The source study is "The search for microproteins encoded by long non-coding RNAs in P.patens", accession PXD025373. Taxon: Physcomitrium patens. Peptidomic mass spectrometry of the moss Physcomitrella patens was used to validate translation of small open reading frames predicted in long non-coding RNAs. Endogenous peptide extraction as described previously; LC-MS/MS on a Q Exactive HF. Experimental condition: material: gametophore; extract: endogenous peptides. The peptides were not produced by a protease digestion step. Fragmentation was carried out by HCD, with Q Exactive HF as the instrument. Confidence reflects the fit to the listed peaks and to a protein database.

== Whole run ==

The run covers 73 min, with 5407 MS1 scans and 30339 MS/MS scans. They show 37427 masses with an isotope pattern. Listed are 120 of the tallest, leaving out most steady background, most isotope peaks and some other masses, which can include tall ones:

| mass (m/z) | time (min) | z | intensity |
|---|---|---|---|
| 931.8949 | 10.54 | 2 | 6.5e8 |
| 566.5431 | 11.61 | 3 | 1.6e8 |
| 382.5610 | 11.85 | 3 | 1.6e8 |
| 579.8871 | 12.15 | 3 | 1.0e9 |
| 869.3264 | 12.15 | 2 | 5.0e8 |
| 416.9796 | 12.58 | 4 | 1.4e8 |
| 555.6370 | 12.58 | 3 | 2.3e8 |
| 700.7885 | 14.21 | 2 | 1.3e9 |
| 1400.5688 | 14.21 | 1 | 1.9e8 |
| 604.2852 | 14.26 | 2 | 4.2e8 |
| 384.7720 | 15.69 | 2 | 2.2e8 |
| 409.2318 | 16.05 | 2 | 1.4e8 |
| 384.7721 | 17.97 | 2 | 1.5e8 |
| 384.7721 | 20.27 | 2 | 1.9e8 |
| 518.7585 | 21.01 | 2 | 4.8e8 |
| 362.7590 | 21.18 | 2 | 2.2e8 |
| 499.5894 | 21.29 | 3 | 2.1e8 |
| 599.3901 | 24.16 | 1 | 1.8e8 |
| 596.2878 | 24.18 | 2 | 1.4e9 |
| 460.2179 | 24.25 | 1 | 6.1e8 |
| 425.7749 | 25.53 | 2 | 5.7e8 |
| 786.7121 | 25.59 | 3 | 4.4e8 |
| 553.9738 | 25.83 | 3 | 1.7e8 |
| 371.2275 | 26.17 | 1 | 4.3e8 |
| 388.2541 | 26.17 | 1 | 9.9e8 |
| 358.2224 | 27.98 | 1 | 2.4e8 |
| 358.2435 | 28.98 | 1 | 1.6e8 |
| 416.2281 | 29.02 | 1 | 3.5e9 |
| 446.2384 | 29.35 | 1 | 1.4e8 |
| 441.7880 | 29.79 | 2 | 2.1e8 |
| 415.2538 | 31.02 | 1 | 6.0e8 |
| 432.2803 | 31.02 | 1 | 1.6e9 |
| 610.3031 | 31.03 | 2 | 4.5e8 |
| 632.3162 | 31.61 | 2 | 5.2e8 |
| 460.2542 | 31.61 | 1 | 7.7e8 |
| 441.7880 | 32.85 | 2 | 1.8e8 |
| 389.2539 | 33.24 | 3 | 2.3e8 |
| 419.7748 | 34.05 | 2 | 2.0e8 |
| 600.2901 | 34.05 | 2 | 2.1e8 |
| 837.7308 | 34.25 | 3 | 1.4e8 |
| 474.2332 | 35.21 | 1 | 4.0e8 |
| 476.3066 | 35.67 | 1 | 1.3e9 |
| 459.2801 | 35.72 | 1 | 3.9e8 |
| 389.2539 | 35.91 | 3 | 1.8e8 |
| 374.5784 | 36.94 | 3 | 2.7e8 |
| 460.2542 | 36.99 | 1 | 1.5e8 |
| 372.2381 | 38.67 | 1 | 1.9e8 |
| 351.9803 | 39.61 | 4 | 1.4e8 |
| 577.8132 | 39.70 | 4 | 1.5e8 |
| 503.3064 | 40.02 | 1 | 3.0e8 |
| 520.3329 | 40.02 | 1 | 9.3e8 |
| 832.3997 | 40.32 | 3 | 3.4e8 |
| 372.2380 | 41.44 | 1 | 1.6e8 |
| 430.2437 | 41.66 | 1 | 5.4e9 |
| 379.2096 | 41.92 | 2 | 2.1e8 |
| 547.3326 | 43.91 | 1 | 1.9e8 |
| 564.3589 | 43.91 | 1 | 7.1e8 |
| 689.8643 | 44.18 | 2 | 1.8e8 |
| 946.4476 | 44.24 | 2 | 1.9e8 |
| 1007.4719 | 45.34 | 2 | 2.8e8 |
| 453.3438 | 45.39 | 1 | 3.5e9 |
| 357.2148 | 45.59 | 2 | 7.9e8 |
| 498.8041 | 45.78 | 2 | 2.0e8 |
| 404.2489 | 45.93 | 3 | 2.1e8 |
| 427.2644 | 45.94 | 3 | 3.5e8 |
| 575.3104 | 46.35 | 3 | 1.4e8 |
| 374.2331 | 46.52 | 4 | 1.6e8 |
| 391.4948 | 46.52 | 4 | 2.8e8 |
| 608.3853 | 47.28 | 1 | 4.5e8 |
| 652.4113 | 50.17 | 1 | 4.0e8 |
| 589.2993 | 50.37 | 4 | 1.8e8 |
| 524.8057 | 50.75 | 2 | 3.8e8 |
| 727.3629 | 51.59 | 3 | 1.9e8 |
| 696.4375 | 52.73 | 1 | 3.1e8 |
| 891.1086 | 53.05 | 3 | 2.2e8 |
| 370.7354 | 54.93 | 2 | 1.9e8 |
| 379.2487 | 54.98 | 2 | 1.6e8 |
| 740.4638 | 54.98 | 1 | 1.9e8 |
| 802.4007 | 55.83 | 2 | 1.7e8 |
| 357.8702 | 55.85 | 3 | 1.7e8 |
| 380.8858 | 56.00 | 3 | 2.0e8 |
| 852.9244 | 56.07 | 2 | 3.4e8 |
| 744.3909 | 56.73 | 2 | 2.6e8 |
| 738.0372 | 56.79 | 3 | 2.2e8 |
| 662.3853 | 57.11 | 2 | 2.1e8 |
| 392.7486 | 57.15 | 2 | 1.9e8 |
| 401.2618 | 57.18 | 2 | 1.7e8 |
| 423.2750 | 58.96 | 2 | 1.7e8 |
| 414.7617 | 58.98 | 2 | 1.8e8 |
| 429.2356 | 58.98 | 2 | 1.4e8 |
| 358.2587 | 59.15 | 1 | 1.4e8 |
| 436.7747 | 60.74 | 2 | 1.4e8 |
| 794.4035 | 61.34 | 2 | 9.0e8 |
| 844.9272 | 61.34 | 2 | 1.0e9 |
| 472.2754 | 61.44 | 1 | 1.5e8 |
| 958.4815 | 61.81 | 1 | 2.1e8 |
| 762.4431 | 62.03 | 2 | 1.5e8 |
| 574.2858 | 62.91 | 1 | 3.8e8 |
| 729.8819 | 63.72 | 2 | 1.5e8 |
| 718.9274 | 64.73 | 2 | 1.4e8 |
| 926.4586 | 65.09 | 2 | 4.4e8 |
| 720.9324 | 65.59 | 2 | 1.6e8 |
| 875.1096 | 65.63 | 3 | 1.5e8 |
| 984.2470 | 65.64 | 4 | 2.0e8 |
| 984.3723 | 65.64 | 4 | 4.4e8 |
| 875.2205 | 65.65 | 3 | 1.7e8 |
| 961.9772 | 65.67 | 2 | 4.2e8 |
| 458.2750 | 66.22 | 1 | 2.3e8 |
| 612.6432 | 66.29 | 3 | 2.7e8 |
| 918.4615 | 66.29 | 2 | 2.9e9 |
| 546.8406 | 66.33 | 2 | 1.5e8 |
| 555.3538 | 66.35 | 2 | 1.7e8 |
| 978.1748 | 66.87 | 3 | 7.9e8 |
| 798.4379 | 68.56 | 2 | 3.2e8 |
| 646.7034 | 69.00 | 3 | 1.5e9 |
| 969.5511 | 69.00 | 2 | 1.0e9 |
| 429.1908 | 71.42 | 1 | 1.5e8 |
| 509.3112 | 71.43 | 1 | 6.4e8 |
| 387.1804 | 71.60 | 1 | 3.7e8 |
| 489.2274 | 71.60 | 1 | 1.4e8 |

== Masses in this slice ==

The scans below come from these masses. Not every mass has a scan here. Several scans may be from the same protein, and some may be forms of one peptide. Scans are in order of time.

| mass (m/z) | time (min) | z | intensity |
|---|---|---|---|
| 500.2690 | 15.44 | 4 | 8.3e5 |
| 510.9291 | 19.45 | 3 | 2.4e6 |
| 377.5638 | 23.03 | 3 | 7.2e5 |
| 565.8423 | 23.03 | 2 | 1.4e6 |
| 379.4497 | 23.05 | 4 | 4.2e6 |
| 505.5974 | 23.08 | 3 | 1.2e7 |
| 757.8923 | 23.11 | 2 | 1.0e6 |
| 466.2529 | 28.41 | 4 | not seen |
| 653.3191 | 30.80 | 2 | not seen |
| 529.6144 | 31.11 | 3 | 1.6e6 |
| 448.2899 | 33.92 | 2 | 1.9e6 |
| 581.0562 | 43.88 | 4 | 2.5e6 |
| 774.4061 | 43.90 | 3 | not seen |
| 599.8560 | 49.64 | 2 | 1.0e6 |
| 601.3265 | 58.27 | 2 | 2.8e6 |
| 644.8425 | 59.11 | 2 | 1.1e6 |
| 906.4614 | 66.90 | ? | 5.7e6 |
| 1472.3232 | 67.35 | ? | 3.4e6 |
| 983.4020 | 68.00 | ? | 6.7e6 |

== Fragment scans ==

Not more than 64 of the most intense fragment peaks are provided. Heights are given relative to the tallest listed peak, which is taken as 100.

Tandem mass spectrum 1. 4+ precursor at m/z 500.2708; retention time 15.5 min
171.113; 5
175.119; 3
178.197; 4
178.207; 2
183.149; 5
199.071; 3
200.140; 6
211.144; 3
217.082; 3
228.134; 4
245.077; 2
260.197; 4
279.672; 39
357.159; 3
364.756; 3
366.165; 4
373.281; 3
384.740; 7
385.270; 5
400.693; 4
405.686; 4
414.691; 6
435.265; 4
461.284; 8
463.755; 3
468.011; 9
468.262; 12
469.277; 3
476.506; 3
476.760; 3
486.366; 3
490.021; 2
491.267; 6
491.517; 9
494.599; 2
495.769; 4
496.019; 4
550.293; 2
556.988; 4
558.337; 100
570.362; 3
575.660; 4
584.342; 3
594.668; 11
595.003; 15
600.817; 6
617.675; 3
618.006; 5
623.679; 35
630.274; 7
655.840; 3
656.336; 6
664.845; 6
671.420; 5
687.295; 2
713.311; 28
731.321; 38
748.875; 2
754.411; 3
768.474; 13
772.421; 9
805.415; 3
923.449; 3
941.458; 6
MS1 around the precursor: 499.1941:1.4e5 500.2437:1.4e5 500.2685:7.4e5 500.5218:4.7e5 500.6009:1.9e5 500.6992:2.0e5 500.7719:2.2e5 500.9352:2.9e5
Leading candidate: [Acetyl]-SSGGPKGGKNNDENKIIIK
Match confidence: fairly high
Labelled peaks: 199.071 is b2-H2O | 217.082 is b2 | 260.197 is y2 | 364.756 is y6²⁺ | 373.281 is y3 | 468.011 is y18⁴⁺ | 468.262 is y18⁴⁺+i | 486.366 is y4 | 495.769 is precursor-H2O⁴⁺ | 496.019 is precursor-NH3⁴⁺ | 575.660 is y16³⁺ | 594.668 is y17³⁺ | 595.003 is y17³⁺+i | 623.679 is y18³⁺

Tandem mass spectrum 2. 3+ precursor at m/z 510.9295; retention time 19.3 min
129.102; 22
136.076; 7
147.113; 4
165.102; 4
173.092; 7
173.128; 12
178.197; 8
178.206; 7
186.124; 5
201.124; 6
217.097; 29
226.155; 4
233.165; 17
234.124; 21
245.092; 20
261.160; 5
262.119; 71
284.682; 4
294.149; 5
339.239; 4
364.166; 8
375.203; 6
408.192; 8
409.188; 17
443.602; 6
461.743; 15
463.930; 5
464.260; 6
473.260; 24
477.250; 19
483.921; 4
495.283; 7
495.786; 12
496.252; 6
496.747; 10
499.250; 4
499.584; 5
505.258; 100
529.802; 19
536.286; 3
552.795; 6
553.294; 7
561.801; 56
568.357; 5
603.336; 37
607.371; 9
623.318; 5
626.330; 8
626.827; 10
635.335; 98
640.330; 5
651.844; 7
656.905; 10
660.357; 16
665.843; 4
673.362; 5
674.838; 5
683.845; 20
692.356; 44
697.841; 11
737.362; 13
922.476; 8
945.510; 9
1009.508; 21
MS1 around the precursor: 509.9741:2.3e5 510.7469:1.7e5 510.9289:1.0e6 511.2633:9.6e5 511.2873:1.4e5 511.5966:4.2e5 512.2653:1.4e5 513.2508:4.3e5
Leading candidate: FNFISGKNSKNM[Oxidation]K
Match confidence: high
Labelled peaks: 129.102 is y1-H2O | 147.113 is y1 | 173.128 is int(IS-CO) | 186.124 is int(GK) | 201.124 is int(IS) | 233.165 is int(FI-CO) | 234.124 is a2 | 245.092 is b2-NH3 | 261.160 is int(FI) | 262.119 is b2 | 294.149 is y2 | 375.203 is int(NFI) | 408.192 is y3 | 409.188 is b3 | 461.743 is y8²⁺ | 473.260 is y9-CH4SO²⁺ | 496.252 is y9-H2O²⁺ | 496.747 is y9-NH3²⁺ | 505.258 is y9²⁺ | 529.802 is y10-CH4SO²⁺ | 536.286 is y4 | 552.795 is y10-H2O²⁺ | 553.294 is b10-H2O²⁺ | 561.801 is y10²⁺ | 603.336 is y11-CH4SO²⁺ | 623.318 is y5 | 626.330 is y11-H2O²⁺ | 626.827 is y11-NH3²⁺ | 635.335 is y11²⁺ | 660.357 is y12-CH4SO²⁺ | 673.362 is y6-CH4SO | 692.356 is y12²⁺ | 737.362 is y6 | 922.476 is y8 | 945.510 is y9-CH4SO | 1009.508 is y9

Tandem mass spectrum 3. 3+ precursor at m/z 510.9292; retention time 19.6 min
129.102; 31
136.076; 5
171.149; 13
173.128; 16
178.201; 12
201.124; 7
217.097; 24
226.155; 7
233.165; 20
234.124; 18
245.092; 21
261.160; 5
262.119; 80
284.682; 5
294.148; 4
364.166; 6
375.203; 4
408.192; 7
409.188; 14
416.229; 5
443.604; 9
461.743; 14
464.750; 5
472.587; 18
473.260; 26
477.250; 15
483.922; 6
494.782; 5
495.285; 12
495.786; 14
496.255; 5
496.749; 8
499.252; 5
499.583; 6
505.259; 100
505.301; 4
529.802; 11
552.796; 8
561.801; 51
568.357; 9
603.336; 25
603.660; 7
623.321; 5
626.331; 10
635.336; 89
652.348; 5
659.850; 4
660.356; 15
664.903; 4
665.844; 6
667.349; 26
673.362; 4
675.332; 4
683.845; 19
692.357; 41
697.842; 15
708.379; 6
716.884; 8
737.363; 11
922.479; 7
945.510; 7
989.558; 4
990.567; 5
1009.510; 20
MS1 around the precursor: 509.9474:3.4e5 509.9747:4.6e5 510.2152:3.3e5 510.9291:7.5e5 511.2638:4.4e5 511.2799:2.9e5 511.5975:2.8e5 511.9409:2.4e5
Same precursor as scan 2 and at about the same time. Shared peaks include that scan's y6, y8, y8²⁺, y9, y9²⁺, y10²⁺, y11²⁺ and y12²⁺.
Leading candidate: FNFISGKNSKNM[Oxidation]K
Match confidence: high
Labelled peaks: 129.102 is y1-H2O | 173.128 is int(IS-CO) | 201.124 is int(IS) | 233.165 is int(FI-CO) | 234.124 is a2 | 245.092 is b2-NH3 | 261.160 is int(FI) | 262.119 is b2 | 294.148 is y2 | 375.203 is int(NFI) | 408.192 is y3 | 409.188 is b3 | 461.743 is y8²⁺ | 473.260 is y9-CH4SO²⁺ | 496.255 is y9-H2O²⁺ | 496.749 is y9-NH3²⁺ | 505.259 is y9²⁺ | 529.802 is y10-CH4SO²⁺ | 552.796 is y10-H2O²⁺ | 561.801 is y10²⁺ | 603.336 is y11-CH4SO²⁺ | 623.321 is y5 | 626.331 is y11-H2O²⁺ | 635.336 is y11²⁺ | 660.356 is y12-CH4SO²⁺ | 673.362 is y6-CH4SO | 692.357 is y12²⁺ | 737.363 is y6 | 922.479 is y8 | 945.510 is y9-CH4SO | 1009.510 is y9

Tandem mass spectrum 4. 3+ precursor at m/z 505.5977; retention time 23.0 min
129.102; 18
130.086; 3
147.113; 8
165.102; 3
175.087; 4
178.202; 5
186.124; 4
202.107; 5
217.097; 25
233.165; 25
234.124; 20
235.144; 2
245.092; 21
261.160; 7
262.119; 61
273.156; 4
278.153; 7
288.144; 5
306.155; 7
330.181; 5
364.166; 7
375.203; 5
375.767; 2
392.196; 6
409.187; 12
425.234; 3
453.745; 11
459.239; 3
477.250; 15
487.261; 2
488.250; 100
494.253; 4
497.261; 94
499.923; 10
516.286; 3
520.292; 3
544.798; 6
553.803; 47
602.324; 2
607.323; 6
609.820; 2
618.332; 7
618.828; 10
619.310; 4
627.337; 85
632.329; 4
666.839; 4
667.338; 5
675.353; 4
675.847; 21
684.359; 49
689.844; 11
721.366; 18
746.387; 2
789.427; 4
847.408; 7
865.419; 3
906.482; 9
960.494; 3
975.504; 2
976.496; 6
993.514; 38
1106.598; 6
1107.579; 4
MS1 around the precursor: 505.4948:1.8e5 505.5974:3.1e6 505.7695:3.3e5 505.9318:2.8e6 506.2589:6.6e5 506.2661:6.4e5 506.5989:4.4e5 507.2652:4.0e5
Against scan 3, the neutral mass is about 15.99 Da lighter. The peaks in common include that scan's b2 and b3. Shifted by that mass: scan 3's y2 to 278.153, y3 to 392.196, y5 to 607.323, y6 to 721.366, y8 to 906.482.
Leading candidate: FNFISGKNSKNMK
Match confidence: high
Labelled peaks: 129.102 is y1-H2O | 130.086 is y1-NH3 | 147.113 is y1 | 186.124 is int(GK) | 233.165 is int(FI-CO) | 234.124 is a2 | 245.092 is b2-NH3 | 261.160 is int(FI) | 262.119 is b2 | 273.156 is int(SGK) | 278.153 is y2 | 375.203 is int(NFI) | 392.196 is y3 | 409.187 is b3 | 425.234 is y7²⁺ | 453.745 is y8²⁺ | 497.261 is y9²⁺ | 499.923 is precursor-NH3³⁺ | 520.292 is y4 | 544.798 is y10-H2O²⁺ | 553.803 is y10²⁺ | 607.323 is y5 | 618.332 is y11-H2O²⁺ | 618.828 is y11-NH3²⁺ | 627.337 is y11²⁺ | 675.353 is y12-H2O²⁺ | 684.359 is y12²⁺ | 721.366 is y6 | 906.482 is y8 | 975.504 is y9-H2O | 976.496 is y9-NH3 | 993.514 is y9 | 1106.598 is y10

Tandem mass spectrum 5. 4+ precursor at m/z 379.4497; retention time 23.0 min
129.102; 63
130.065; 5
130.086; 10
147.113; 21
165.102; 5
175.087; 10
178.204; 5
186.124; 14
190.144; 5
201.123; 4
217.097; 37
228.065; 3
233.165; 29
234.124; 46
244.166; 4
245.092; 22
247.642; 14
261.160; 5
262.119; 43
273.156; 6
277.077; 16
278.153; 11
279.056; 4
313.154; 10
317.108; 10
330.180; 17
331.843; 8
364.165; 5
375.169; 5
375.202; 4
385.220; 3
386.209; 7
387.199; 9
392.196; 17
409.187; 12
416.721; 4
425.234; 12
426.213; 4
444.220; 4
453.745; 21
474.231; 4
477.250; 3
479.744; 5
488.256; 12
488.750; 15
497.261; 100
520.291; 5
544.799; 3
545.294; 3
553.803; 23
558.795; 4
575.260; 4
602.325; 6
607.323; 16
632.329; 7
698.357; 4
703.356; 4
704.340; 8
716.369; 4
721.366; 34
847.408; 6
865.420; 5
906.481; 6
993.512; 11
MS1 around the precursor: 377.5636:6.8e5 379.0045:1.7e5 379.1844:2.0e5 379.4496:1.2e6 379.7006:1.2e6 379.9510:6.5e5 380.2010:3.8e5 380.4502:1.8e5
Same neutral mass as scan 4, in a different charge state and at about the same time. The peaks in common include that scan's y5, y6, y7²⁺, y8, y8²⁺, y9, y9²⁺ and y10²⁺.
Leading candidate: FNFISGKNSKNMK
Match confidence: high
Labelled peaks: 129.102 is y1-H2O | 130.086 is y1-NH3 | 147.113 is y1 | 186.124 is int(GK) | 201.123 is int(IS) | 233.165 is int(FI-CO) | 234.124 is a2 | 245.092 is b2-NH3 | 261.160 is int(FI) | 262.119 is b2 | 273.156 is int(SGK) | 278.153 is y2 | 331.843 is y9³⁺ | 375.169 is y3-NH3 | 375.202 is b10³⁺ | 387.199 is int(SGKN) | 392.196 is y3 | 409.187 is b3 | 416.721 is y7-NH3²⁺ | 425.234 is y7²⁺ | 444.220 is int(NSKN) | 453.745 is y8²⁺ | 488.256 is y9-H2O²⁺ | 488.750 is y9-NH3²⁺ | 497.261 is y9²⁺ | 520.291 is y4 | 544.799 is y10-H2O²⁺ | 545.294 is y10-NH3²⁺ | 553.803 is y10²⁺ | 607.323 is y5 | 703.356 is y6-H2O | 704.340 is y6-NH3 | 721.366 is y6 | 906.481 is y8 | 993.512 is y9

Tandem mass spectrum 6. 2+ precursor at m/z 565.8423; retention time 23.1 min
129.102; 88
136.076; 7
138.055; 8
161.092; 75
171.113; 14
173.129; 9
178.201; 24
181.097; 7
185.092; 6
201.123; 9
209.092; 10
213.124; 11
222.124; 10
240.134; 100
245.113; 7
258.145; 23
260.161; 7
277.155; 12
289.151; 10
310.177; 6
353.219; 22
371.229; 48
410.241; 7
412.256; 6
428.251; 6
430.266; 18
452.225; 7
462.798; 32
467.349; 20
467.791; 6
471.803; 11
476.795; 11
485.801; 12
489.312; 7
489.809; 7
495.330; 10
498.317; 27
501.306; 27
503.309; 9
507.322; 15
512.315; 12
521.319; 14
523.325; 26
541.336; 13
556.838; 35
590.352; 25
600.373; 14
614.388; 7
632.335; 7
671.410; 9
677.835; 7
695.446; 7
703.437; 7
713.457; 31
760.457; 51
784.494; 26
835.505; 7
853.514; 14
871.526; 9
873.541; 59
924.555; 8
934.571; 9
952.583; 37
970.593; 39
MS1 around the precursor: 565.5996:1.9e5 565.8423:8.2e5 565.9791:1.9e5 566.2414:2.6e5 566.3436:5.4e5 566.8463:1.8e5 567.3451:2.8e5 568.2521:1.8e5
Leading candidate: EKLGIKTTVAA
Match confidence: high
Labelled peaks: 161.092 is y2 | 171.113 is int(LG) | 173.129 is int(TV-CO) | 201.123 is int(TV) | 240.134 is b2-H2O | 258.145 is b2 | 260.161 is y3 | 353.219 is b3-H2O | 371.229 is b3 | 410.241 is b4-H2O | 428.251 is b4 | 430.266 is int(KTTV) | 476.795 is b9-H2O²⁺ | 485.801 is b9²⁺ | 512.315 is b10-H2O²⁺ | 521.319 is b10²⁺ | 523.325 is b5-H2O | 541.336 is b5 | 556.838 is precursor-H2O²⁺ | 590.352 is y6 | 703.437 is y7 | 760.457 is y8 | 853.514 is b8-H2O | 871.526 is b8 | 873.541 is y9 | 952.583 is b9-H2O | 970.593 is b9

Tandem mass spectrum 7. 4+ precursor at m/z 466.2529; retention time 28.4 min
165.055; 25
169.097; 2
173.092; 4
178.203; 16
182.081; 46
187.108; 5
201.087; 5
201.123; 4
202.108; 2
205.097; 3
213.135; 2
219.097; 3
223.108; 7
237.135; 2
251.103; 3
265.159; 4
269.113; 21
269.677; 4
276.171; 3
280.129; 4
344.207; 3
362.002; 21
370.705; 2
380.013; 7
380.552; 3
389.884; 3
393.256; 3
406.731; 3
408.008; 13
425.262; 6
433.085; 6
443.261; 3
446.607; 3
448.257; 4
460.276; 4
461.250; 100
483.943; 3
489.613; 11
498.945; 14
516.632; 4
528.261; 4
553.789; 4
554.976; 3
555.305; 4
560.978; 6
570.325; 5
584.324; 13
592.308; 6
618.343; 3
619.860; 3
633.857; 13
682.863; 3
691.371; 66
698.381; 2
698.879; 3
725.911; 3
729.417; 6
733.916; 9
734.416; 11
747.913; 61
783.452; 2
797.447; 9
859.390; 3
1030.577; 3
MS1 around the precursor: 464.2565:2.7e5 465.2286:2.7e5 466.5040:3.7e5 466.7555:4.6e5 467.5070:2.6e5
Leading candidate: FKNRKQEVHVDLVSY
Match confidence: high
Labelled peaks: 169.097 is int(VS-H2O) | 182.081 is y1 | 187.108 is int(VS) | 237.135 is int(VH) | 251.103 is y2-H2O | 269.113 is y2 | 276.171 is b2 | 389.884 is b9³⁺ | 461.250 is b11³⁺ | 498.945 is b12³⁺ | 560.978 is b14³⁺ | 584.324 is b9²⁺ | 633.857 is b10²⁺ | 682.863 is b11-NH3²⁺ | 691.371 is b11²⁺ | 747.913 is b12²⁺ | 797.447 is b13²⁺ | 1030.577 is b8

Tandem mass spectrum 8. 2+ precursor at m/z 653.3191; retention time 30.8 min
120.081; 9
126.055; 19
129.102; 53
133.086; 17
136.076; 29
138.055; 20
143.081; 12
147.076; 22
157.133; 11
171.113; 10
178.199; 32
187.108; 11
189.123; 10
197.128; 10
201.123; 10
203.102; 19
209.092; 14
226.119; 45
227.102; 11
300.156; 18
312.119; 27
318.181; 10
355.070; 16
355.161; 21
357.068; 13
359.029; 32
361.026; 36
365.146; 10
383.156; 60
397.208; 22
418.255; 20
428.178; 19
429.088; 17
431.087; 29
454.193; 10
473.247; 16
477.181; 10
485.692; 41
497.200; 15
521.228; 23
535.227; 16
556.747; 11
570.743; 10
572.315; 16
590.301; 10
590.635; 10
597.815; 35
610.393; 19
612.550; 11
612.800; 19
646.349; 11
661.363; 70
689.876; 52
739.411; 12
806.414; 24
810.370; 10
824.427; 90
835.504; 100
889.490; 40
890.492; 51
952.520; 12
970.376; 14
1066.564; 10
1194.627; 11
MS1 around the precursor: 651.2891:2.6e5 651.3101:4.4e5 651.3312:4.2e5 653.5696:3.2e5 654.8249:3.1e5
Leading candidate: none found

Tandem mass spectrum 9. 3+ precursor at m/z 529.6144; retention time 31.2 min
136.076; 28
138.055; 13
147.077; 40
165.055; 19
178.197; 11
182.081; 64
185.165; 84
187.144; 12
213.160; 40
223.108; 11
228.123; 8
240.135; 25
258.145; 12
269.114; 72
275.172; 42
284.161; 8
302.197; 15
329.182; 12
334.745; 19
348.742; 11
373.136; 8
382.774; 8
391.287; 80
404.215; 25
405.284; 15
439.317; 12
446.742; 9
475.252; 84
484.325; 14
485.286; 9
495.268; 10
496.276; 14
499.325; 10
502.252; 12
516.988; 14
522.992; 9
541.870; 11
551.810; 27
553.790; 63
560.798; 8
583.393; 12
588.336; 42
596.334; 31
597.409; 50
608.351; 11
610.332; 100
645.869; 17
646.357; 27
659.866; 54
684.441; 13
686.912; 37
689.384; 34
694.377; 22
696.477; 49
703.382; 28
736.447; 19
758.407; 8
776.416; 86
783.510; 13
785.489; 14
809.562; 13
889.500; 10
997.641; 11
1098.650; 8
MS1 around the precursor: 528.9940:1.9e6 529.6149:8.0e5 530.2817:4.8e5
Against scan 7, the neutral mass is about 275.16 Da lighter. Shared peaks include scan 7's y1 and y2. Shifted by that mass, divided by the ion's charge: that scan's b9²⁺ to 446.742 (b7²⁺ here), b10²⁺ to 496.276 (b8²⁺ here), b11²⁺ to 553.790 (b9²⁺ here), b12²⁺ to 610.332 (b10²⁺ here), b13²⁺ to 659.866 (b11²⁺ here).
Leading candidate: NRKQEVHVDLVSY
Match confidence: high
Labelled peaks: 136.076 is Y immonium | 182.081 is y1 | 269.114 is y2 | 446.742 is b7²⁺ | 496.276 is b8²⁺ | 553.790 is b9²⁺ | 610.332 is b10²⁺ | 659.866 is b11²⁺ | 694.377 is b12-H2O²⁺ | 703.382 is b12²⁺
Looks chimeric with: IVKKNILSTIAEKQ (3+), giving 147.077 is y1 | 213.160 is b2 | 275.172 is y2 | 404.215 is y3 | 475.252 is y4 | 583.393 is b5 | 588.336 is y5 | 689.384 is y6 | 696.477 is b6 | 776.416 is y7 | 809.562 is b7 | 889.500 is y8 | 997.641 is b9

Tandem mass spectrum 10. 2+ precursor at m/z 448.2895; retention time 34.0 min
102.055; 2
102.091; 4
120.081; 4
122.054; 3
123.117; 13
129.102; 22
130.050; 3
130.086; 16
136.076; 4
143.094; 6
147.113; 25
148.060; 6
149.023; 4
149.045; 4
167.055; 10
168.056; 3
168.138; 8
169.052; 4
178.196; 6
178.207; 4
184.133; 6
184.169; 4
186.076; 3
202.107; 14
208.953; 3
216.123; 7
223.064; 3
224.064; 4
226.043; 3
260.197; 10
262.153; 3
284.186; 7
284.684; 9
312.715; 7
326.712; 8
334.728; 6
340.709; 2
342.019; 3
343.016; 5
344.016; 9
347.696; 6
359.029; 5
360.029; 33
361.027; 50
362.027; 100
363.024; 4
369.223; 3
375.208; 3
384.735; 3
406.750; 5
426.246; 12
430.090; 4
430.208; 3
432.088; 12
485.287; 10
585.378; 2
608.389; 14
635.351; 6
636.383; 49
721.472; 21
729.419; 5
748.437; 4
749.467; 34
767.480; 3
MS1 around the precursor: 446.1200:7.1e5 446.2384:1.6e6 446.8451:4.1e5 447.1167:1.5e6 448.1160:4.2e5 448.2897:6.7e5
Leading candidate: [Acetyl]-AVRGPLLK
Match confidence: fairly high
Labelled peaks: 129.102 is y1-H2O | 130.086 is y1-NH3 | 147.113 is y1 | 260.197 is y2 | 262.153 is b5²⁺ | 369.223 is b3 | 426.246 is b4 | 608.389 is a6 | 636.383 is b6 | 721.472 is a7 | 749.467 is b7

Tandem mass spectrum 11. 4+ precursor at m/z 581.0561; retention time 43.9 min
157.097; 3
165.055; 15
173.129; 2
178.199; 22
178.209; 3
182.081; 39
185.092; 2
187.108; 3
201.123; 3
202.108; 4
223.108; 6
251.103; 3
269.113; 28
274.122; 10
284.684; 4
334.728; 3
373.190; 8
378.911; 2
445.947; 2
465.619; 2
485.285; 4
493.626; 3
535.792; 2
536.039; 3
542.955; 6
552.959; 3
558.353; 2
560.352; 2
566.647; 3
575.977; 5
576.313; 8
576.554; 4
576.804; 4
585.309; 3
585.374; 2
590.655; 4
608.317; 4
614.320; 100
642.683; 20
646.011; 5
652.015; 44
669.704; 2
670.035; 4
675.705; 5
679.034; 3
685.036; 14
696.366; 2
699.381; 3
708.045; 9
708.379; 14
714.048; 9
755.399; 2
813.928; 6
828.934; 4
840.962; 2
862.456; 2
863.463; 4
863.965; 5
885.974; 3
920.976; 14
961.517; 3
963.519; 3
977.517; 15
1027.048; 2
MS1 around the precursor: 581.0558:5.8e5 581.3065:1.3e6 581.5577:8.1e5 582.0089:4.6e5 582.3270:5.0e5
Compared with scan 7, the neutral mass is about 459.21 Da heavier. The peaks in common include that scan's y1 and y2. Shifted by that mass, divided by the ion's charge: scan 7's b9²⁺ to 813.928 (b13²⁺ here), b9³⁺ to 542.955 (b13³⁺ here), b10²⁺ to 863.463 (b14²⁺ here), b11²⁺ to 920.976 (b15²⁺ here), b11³⁺ to 614.320 (b15³⁺ here).
Leading candidate: SPFQFKNRKQEVHVDLVSY
Match confidence: fairly high
Labelled peaks: 157.097 is a2 | 182.081 is y1 | 185.092 is b2 | 187.108 is int(VS) | 251.103 is y2-H2O | 269.113 is y2 | 542.955 is b13³⁺ | 575.977 is b14³⁺ | 576.313 is b14³⁺+i | 576.554 is precursor-H2O⁴⁺ | 576.804 is precursor-NH3⁴⁺ | 614.320 is b15³⁺ | 652.015 is b16³⁺ | 685.036 is b17³⁺ | 714.048 is b18³⁺ | 813.928 is b13²⁺ | 863.463 is b14²⁺ | 863.965 is b14²⁺+i | 920.976 is b15²⁺ | 977.517 is b16²⁺ | 1027.048 is b17²⁺

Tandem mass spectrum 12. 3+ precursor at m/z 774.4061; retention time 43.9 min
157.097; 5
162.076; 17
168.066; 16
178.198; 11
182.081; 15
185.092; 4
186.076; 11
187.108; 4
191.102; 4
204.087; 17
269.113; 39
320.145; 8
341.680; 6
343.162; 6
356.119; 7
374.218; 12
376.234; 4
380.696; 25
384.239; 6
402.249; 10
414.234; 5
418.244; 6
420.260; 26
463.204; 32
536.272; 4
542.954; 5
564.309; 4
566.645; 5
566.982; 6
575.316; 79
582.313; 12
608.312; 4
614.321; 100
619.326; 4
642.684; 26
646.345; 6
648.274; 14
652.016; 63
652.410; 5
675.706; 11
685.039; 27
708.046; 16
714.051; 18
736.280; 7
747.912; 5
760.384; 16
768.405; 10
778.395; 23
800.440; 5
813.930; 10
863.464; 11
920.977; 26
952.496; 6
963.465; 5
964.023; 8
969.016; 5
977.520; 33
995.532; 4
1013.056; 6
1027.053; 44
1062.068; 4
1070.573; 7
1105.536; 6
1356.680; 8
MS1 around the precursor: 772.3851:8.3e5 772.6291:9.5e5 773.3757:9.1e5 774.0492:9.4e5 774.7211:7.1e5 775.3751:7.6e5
Same neutral mass as scan 11, in a different charge state and at about the same time. Recurring here: scan 11's b2, b13²⁺, b14²⁺, b15²⁺, b16²⁺, b17²⁺, y1 and y2.
Leading candidate: SPFQFKNRKQEVHVDLVSY
Match confidence: fairly high
Labelled peaks: 157.097 is a2 | 182.081 is y1 | 185.092 is b2 | 269.113 is y2 | 768.405 is precursor-H2O³⁺ | 813.930 is b13²⁺ | 863.464 is b14²⁺ | 920.977 is b15²⁺ | 977.520 is b16²⁺ | 995.532 is y16²⁺ | 1027.053 is b17²⁺ | 1070.573 is b18²⁺

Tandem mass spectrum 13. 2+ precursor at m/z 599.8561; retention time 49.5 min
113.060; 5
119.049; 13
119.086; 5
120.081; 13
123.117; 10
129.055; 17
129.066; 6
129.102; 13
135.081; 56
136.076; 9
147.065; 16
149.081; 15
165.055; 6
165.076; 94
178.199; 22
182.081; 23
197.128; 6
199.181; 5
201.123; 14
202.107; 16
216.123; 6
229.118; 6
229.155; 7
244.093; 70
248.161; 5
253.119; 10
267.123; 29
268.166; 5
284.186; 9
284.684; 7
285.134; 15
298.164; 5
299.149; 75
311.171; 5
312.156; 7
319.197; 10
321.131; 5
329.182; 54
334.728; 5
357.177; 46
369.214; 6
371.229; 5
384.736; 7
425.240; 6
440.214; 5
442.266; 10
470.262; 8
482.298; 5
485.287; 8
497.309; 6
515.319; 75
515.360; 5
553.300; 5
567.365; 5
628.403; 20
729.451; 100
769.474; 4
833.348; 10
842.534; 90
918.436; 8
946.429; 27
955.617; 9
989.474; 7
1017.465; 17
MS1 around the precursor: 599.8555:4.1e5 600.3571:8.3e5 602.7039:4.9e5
Leading candidate: AGDIITIPVATK
Match confidence: high
Labelled peaks: 129.066 is b2 | 129.102 is y1-H2O | 244.093 is b3 | 248.161 is y2 | 268.166 is int(PVA) | 319.197 is y3 | 329.182 is a4 | 357.177 is b4 | 369.214 is int(PVAT) | 442.266 is a5 | 470.262 is b5 | 497.309 is y5-H2O | 515.319 is y5 | 553.300 is b6-H2O | 628.403 is y6 | 729.451 is y7 | 842.534 is y8 | 955.617 is y9

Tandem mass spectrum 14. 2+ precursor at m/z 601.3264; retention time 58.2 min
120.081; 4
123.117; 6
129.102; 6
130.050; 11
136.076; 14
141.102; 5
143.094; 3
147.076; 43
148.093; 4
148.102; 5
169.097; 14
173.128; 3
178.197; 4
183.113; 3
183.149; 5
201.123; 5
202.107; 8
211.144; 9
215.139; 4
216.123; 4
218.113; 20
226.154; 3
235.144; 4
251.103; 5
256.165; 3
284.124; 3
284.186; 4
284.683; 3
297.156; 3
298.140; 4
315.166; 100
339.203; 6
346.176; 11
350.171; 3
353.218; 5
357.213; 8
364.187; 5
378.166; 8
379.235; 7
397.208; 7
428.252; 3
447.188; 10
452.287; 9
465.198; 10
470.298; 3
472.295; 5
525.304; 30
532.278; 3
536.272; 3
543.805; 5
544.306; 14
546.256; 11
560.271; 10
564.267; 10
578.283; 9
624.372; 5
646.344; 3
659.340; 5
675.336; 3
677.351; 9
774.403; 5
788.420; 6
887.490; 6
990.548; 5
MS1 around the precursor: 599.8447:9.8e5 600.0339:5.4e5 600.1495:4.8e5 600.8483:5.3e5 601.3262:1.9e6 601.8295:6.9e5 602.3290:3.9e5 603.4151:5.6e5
Leading candidate: ISYVDVPLPAQ
Match confidence: high
Labelled peaks: 130.050 is y1-NH3 | 136.076 is Y immonium | 141.102 is int(PA-CO) | 147.076 is y1 | 169.097 is int(PA) | 173.128 is a2 | 183.113 is b2-H2O | 183.149 is int(PL-CO) | 201.123 is b2 | 211.144 is int(PL) | 218.113 is y2 | 251.103 is int(SY) | 297.156 is y3-H2O | 298.140 is y3-NH3 | 315.166 is y3 | 346.176 is b3-H2O | 350.171 is int(SYV) | 364.187 is b3 | 378.166 is int(YVD) | 379.235 is int(PLPA) | 428.252 is y4 | 465.198 is int(SYVD) | 525.304 is y5 | 560.271 is b5-H2O | 578.283 is b5 | 624.372 is y6 | 659.340 is b6-H2O | 677.351 is b6 | 774.403 is b7 | 887.490 is b8

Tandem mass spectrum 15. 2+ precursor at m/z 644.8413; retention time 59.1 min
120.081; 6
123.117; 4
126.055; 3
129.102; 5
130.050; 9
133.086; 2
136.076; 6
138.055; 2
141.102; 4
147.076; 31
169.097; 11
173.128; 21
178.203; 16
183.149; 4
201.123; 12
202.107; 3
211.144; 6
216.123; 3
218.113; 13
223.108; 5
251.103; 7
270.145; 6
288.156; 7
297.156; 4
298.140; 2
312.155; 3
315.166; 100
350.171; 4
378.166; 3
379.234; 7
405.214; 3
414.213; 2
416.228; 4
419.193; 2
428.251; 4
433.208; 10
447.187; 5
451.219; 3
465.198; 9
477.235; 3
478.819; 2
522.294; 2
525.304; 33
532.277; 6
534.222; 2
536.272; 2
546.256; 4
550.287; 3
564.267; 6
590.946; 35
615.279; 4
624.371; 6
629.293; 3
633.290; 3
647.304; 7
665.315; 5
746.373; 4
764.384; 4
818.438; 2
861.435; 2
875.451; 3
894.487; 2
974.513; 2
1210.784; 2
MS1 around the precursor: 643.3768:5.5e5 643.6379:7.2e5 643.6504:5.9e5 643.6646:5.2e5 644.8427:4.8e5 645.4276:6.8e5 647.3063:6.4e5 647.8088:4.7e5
Against scan 14, this peptide measures about 87.03 Da heavier. The peaks in common include scan 14's y1, y2, y3, y4, y5 and y6. Shifted by that mass: that scan's b2 to 288.156 (b3 here), b3 to 451.219 (b4 here), b5 to 665.315 (b6 here), b6 to 764.384 (b7 here), b7 to 861.435 (b8 here).
Leading candidate: SISYVDVPLPAQ
Match confidence: high
Labelled peaks: 130.050 is y1-NH3 | 136.076 is Y immonium | 141.102 is int(PA-CO) | 147.076 is y1 | 169.097 is int(PA) | 173.128 is a2 | 183.149 is int(PL-CO) | 201.123 is b2 | 211.144 is int(PL) | 218.113 is y2 | 223.108 is int(SY-CO) | 251.103 is int(SY) | 270.145 is b3-H2O | 288.156 is b3 | 297.156 is y3-H2O | 298.140 is y3-NH3 | 312.155 is int(DVP) | 315.166 is y3 | 350.171 is int(SYV) | 378.166 is int(YVD) | 379.234 is int(PLPA) | 428.251 is y4 | 433.208 is b4-H2O | 451.219 is b4 | 465.198 is int(SYVD) | 477.235 is int(YVDV) | 522.294 is a5 | 525.304 is y5 | 532.277 is b5-H2O | 550.287 is b5 | 624.371 is y6 | 647.304 is b6-H2O | 665.315 is b6 | 746.373 is b7-H2O | 764.384 is b7 | 861.435 is b8 | 974.513 is b9

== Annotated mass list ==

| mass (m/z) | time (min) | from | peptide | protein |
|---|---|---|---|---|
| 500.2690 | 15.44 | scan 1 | [Acetyl]-SSGGPKGGKNNDENKIIIK | LysM domain-containing protein (A0A2K1IME1) |
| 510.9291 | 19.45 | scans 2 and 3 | FNFISGKNSKNM[Oxidation]K | Predicted protein (A9U4V5) |
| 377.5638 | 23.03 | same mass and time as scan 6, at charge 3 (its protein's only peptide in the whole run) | EKLGIKTTVAA | NAD-dependent epimerase/dehydratase domain-containing protein (A9SEW4) (rests on one peptide) |
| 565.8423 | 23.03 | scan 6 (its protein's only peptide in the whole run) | EKLGIKTTVAA | NAD-dependent epimerase/dehydratase domain-containing protein (A9SEW4) (rests on one peptide) |
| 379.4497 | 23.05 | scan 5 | FNFISGKNSKNMK | Predicted protein (A9U4V5) |
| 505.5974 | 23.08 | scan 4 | FNFISGKNSKNMK | Predicted protein (A9U4V5) |
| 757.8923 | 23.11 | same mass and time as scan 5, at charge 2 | FNFISGKNSKNMK | Predicted protein (A9U4V5) |
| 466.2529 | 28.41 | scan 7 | FKNRKQEVHVDLVSY | Predicted protein (A9U4V5) |
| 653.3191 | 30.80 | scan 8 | unknown | - |
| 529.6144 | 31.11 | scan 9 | NRKQEVHVDLVSY | Predicted protein (A9U4V5) |
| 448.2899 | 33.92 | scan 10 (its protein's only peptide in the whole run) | [Acetyl]-AVRGPLLK | UDP-arabinopyranose mutase (A0A7I4AWG0) (rests on one peptide) |
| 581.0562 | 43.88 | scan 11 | SPFQFKNRKQEVHVDLVSY | Predicted protein (A9U4V5) |
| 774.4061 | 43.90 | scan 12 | SPFQFKNRKQEVHVDLVSY | Predicted protein (A9U4V5) |
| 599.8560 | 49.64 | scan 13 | AGDIITIPVATK | LysM domain-containing protein (A0A2K1IME1) |
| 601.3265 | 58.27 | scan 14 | ISYVDVPLPAQ | Uncharacterized protein (A0A2K1JCJ6) |
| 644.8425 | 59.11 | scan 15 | SISYVDVPLPAQ | Uncharacterized protein (A0A2K1JCJ6) |
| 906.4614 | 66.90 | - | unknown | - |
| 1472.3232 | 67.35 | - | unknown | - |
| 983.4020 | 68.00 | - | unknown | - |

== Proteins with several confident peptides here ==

- Scans 1 and 13: 2 peptides of LysM domain-containing protein (PHYPA_026757, A0A2K1IME1). These scans cover residues 2-20 and 293-304 of its 304 residues.
- Scans 2, 3, 4, 5, 7, 9, 11 and 12: 4 peptides of Predicted protein (LOC112282672, A9U4V5). These scans cover residues 97-109 and 206-224 of its 224 residues.
- Scans 14 and 15: 2 peptides of Uncharacterized protein (PHYPA_019533, A0A2K1JCJ6). These scans cover residues 86-97 of its 97 residues.